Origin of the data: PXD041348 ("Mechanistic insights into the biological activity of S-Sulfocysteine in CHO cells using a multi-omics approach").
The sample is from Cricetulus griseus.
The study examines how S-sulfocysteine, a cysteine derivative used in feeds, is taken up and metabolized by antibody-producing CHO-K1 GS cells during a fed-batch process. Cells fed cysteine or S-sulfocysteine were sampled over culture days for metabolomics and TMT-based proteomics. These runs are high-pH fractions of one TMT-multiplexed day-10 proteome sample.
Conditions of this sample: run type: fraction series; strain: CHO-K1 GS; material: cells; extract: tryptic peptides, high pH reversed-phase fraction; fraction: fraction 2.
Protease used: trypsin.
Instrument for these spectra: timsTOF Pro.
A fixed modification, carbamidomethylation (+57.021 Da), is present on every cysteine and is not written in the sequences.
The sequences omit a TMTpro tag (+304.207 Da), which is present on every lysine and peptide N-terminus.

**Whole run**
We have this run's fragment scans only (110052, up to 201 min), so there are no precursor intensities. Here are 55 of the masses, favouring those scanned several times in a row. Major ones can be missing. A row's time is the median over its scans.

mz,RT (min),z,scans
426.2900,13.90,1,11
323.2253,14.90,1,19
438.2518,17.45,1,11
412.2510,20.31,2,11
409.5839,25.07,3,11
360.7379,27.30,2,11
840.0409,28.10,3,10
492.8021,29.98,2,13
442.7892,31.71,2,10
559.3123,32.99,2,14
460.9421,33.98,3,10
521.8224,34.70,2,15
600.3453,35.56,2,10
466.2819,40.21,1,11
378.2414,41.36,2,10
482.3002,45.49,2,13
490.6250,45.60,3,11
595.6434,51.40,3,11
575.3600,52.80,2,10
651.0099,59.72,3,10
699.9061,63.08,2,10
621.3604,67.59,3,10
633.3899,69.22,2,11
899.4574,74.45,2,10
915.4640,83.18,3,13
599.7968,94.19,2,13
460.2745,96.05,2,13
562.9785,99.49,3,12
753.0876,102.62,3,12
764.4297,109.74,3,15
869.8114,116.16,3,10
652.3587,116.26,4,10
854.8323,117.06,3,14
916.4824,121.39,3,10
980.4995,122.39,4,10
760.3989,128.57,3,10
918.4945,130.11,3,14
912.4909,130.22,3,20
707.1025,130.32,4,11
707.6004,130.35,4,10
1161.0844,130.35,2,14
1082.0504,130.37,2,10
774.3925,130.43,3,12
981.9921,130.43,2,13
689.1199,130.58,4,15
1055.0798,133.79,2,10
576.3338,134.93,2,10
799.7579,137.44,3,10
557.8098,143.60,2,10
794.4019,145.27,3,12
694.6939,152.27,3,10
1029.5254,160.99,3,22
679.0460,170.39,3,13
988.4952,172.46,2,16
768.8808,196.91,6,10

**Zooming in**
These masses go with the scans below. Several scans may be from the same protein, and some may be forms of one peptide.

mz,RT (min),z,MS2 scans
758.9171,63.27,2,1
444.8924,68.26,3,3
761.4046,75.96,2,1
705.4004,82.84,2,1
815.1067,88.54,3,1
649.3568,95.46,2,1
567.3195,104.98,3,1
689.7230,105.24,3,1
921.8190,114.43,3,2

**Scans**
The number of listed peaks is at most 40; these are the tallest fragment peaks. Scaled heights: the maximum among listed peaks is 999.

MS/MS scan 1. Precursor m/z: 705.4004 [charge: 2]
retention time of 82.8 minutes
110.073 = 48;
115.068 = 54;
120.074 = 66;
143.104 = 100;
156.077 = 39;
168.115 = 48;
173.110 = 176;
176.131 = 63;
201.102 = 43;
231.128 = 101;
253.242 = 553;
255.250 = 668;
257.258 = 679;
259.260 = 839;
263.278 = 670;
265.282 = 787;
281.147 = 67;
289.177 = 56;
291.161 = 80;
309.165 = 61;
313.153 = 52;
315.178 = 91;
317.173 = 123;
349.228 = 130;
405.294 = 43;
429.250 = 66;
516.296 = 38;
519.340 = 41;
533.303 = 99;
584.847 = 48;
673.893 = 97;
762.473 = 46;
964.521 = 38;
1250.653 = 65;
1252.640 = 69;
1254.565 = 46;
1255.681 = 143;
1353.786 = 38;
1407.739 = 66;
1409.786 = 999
Peptide matches:
1) TAATIDSLASR - 90%
From: Mediator of RNA polymerase II transcription subunit 17 (Med17, G3HSP6)
Ions assigned:
315.178  y3-H2O
429.250  y4-NH3
533.303  y5
762.473  b5
964.521  b7
1409.786  precursor

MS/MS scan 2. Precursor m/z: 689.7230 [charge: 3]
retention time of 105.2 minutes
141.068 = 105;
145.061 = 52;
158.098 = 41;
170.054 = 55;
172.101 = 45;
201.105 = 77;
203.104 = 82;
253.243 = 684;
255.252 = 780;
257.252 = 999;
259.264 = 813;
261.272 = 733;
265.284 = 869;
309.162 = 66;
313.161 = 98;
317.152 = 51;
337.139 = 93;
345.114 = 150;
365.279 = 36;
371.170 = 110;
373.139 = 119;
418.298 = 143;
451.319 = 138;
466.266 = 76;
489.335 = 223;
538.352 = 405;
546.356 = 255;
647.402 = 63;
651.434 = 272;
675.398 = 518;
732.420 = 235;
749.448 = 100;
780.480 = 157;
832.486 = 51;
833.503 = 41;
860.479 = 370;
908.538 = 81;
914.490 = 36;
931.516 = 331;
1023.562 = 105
Peptide matches:
1) LAGEGQAIDGAELSK - 99%
From: WD repeat-containing protein 37 (Wdr37, G3GR89)
Ions assigned:
418.298  b1
451.319  y1
489.335  b2
538.352  y2
546.356  b3
647.402  a4
651.434  y3
675.398  b4
732.420  b5
780.480  y4
832.486  a6
833.503  y5-H2O
860.479  b6
908.538  y6
914.490  b7-NH3
931.516  b7
1023.562  y7

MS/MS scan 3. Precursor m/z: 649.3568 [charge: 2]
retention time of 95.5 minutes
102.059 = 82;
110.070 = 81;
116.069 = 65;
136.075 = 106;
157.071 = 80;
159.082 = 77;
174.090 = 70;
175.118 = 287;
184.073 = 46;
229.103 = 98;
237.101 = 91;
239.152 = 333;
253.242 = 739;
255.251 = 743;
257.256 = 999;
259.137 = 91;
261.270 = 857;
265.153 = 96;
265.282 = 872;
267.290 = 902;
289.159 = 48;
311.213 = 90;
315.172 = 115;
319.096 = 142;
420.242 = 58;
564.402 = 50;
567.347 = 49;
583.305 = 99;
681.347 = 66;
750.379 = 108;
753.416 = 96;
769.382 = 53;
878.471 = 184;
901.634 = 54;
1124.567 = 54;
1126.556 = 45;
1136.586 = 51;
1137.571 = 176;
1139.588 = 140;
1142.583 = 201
Peptide matches:
1) DFNSELLR - 90%
From: Mediator of RNA polymerase II transcription subunit 17 (Med17, G3HSP6)
Ions assigned:
175.118  y1
420.242  b1
681.347  b3
750.379  b4-H2O
878.471  y7

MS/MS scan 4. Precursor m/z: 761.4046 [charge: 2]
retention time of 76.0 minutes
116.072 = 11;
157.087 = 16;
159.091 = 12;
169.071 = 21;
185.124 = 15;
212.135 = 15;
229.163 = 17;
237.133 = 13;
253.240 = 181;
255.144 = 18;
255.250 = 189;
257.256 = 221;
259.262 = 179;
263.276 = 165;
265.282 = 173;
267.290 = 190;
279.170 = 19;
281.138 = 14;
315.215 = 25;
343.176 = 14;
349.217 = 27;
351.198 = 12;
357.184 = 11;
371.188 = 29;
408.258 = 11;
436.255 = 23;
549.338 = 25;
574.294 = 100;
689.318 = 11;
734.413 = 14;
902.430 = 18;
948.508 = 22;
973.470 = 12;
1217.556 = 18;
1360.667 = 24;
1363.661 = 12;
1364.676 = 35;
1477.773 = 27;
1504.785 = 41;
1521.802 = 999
Peptide matches:
1) MIANVDTNSPR - 90%
From: Apoptosis regulator BAX (Bax, A1E3K3)
Ions assigned:
255.144  y2-NH3
408.258  a1
436.255  b1
549.338  b2
574.294  y5
689.318  y6
734.413  b4
902.430  y8
948.508  b6
973.470  y9
1521.802  precursor

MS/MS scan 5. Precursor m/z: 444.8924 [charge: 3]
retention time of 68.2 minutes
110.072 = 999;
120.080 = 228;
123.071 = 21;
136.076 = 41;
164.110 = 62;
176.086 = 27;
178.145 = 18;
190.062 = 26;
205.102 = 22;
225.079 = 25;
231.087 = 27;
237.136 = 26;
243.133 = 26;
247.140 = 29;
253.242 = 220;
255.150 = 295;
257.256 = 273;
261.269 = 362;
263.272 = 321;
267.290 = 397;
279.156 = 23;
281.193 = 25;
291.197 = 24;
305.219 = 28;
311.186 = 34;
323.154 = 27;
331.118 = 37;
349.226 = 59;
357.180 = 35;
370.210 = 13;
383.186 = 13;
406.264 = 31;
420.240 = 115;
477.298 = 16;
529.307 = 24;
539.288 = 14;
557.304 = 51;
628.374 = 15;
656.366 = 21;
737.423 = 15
Peptide matches:
1) DHVFCHTL - 85%
From: Calcium-binding and coiled-coil domain-containing protein 2 (Calcoco2, G3HJN1)
Ions assigned:
110.072  Imm-H
120.080  Imm-F
279.156  b2++
370.210  y3
420.240  b1
529.307  a2
539.288  b2-H2O
557.304  b2
628.374  a3
656.366  b3

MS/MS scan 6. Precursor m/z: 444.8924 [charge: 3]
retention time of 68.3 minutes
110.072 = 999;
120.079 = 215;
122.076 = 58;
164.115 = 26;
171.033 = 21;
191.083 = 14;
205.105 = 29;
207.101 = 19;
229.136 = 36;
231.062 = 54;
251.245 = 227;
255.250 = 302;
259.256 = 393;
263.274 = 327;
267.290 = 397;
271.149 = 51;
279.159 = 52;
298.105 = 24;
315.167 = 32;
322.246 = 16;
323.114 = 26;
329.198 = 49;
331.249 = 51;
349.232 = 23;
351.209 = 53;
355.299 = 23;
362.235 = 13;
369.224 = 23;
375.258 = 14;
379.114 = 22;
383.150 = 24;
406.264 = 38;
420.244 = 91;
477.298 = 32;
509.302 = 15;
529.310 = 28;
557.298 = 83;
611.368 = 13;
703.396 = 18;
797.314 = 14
Peptide matches:
1) DHVFCHTL - 50%
From: Calcium-binding and coiled-coil domain-containing protein 2 (Calcoco2, G3HJN1), if the peptide is right
Ions assigned:
110.072  Imm-H
120.079  Imm-F
279.159  b2++
420.244  b1
529.310  a2
557.298  b2

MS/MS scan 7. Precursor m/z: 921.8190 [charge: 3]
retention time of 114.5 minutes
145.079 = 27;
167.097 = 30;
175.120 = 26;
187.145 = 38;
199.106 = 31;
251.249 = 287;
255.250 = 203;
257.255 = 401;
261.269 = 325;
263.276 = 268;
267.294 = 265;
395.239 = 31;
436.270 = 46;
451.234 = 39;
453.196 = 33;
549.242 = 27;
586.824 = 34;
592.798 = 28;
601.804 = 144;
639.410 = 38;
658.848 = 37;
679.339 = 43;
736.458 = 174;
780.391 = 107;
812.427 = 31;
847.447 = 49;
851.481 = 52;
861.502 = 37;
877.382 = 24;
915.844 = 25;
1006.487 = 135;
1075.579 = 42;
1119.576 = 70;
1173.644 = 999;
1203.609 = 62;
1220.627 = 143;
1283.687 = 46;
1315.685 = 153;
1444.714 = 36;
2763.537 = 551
Peptide matches:
1) MAGDTPELTLEQPPQDPSTK - 90%
From: Apoptosis regulator BAX (Bax, A1E3K3)
Ions assigned:
451.234  internal QPPQ
639.410  y3
679.339  b4
736.458  y4
780.391  b5
851.481  y5
1006.487  b7
1119.576  b8
1173.644  y8
1220.627  b9
1283.687  y9-H2O
1315.685  b10-H2O
1444.714  b11-H2O

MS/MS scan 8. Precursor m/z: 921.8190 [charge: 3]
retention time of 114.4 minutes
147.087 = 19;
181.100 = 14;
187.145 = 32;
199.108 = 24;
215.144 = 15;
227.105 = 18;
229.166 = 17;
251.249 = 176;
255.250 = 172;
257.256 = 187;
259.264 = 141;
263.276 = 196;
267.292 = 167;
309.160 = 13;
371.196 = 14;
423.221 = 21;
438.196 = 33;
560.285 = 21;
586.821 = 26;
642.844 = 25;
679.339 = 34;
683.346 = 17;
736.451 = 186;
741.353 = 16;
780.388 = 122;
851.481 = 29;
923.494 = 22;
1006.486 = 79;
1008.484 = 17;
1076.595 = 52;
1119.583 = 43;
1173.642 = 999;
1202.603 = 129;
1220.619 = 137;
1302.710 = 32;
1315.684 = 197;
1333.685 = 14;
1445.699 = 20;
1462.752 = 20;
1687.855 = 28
Same precursor as scan 7 and at about the same time. Recurring here: scan 7's b4, b5, b7, b8, b9, y4, y5 and y8.
Peptide matches:
1) MAGDTPELTLEQPPQDPSTK - 99%
From: Apoptosis regulator BAX (Bax, A1E3K3)
Ions assigned:
199.108  internal TP
227.105  internal PE
371.196  internal LEQ
438.196  internal PPQD
642.844  y9-NH3++
679.339  b4
736.451  y4
780.388  b5
851.481  y5
1006.486  b7
1076.595  y7
1119.583  b8
1173.642  y8
1202.603  b9-H2O
1220.619  b9
1315.684  b10-H2O
1333.685  b10
1462.752  b11
1687.855  b13

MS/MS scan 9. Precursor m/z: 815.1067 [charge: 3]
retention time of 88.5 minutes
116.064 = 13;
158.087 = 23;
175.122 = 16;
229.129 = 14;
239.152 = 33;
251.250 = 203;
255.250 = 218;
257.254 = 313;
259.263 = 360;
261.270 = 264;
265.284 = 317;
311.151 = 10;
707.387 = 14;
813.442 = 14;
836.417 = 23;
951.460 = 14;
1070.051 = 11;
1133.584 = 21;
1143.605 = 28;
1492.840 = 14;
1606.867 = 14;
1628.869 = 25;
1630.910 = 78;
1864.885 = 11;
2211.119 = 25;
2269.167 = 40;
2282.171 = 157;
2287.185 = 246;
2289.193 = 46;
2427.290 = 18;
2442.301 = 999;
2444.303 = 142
Peptide matches:
1) EQQQELKDENFALSR - 90%
From: Calcium-binding and coiled-coil domain-containing protein 2 (Calcoco2, G3HJN1)
Ions assigned:
175.122  y1
707.387  y6
813.442  y11++
836.417  y7
951.460  y8
1492.840  b7
2269.167  b14

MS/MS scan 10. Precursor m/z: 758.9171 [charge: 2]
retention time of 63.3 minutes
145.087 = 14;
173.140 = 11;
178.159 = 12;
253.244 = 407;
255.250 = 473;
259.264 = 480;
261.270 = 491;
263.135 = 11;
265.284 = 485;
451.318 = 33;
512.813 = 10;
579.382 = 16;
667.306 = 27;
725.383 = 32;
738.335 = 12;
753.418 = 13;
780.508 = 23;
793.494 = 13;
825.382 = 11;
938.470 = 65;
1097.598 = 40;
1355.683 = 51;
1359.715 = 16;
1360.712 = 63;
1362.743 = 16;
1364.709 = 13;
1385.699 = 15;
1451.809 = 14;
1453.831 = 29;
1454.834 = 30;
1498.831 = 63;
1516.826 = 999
Peptide matches:
1) DSCASLQK - 90%
From: Calcium-binding and coiled-coil domain-containing protein 2 (Calcoco2, G3HJN1)
Ions assigned:
451.318  y1
579.382  y2
667.306  b3
738.335  b4
825.382  b5
938.470  b6
1097.598  y7
1516.826  precursor

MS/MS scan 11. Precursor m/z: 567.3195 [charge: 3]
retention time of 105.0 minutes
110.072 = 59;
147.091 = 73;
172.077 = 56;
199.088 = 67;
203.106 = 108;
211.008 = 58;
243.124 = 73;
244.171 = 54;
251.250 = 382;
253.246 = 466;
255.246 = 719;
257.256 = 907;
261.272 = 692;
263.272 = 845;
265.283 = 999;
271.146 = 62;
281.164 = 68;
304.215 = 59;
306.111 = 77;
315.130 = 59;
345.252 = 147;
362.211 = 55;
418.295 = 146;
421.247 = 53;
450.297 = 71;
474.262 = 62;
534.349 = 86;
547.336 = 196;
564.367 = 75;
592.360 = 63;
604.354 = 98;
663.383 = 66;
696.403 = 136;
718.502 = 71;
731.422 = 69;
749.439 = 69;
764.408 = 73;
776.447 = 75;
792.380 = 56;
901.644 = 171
Peptide matches:
1) LEQTVENMK - 45%
From: Calcium-binding and coiled-coil domain-containing protein 2 (Calcoco2, G3HJN1), if the peptide is right
Ions assigned:
418.295  b1
547.336  b2
696.403  y3
776.447  b4

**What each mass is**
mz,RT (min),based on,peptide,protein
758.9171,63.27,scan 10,DSCASLQK,Calcoco2
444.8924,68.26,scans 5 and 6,DHVFCHTL,Calcoco2
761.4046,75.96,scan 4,MIANVDTNSPR,Bax
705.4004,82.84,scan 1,TAATIDSLASR,Med17
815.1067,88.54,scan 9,EQQQELKDENFALSR,Calcoco2
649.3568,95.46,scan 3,DFNSELLR,Med17
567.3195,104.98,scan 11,LEQTVENMK (only a guess),"Calcoco2, if the peptide is right"
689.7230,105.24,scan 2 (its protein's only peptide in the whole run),LAGEGQAIDGAELSK,Wdr37 (rests on one peptide)
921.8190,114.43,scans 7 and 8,MAGDTPELTLEQPPQDPSTK,Bax

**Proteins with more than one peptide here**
- Scans 1 and 3: 2 peptides of Mediator of RNA polymerase II transcription subunit 17 (Med17, G3HSP6). These scans cover residues 180-187 and 442-452 of its 649 residues.
- Scans 4, 7 and 8: 2 peptides of Apoptosis regulator BAX (Bax, A1E3K3). These scans cover residues 38-57 and 79-89 of its 192 residues.
- Scans 5, 9 and 10: 3 peptides of Calcium-binding and coiled-coil domain-containing protein 2 (Calcoco2, G3HJN1). These scans cover residues 161-168, 298-312 and 432-439 of its 439 residues. Scans 6 and 11 may belong here too.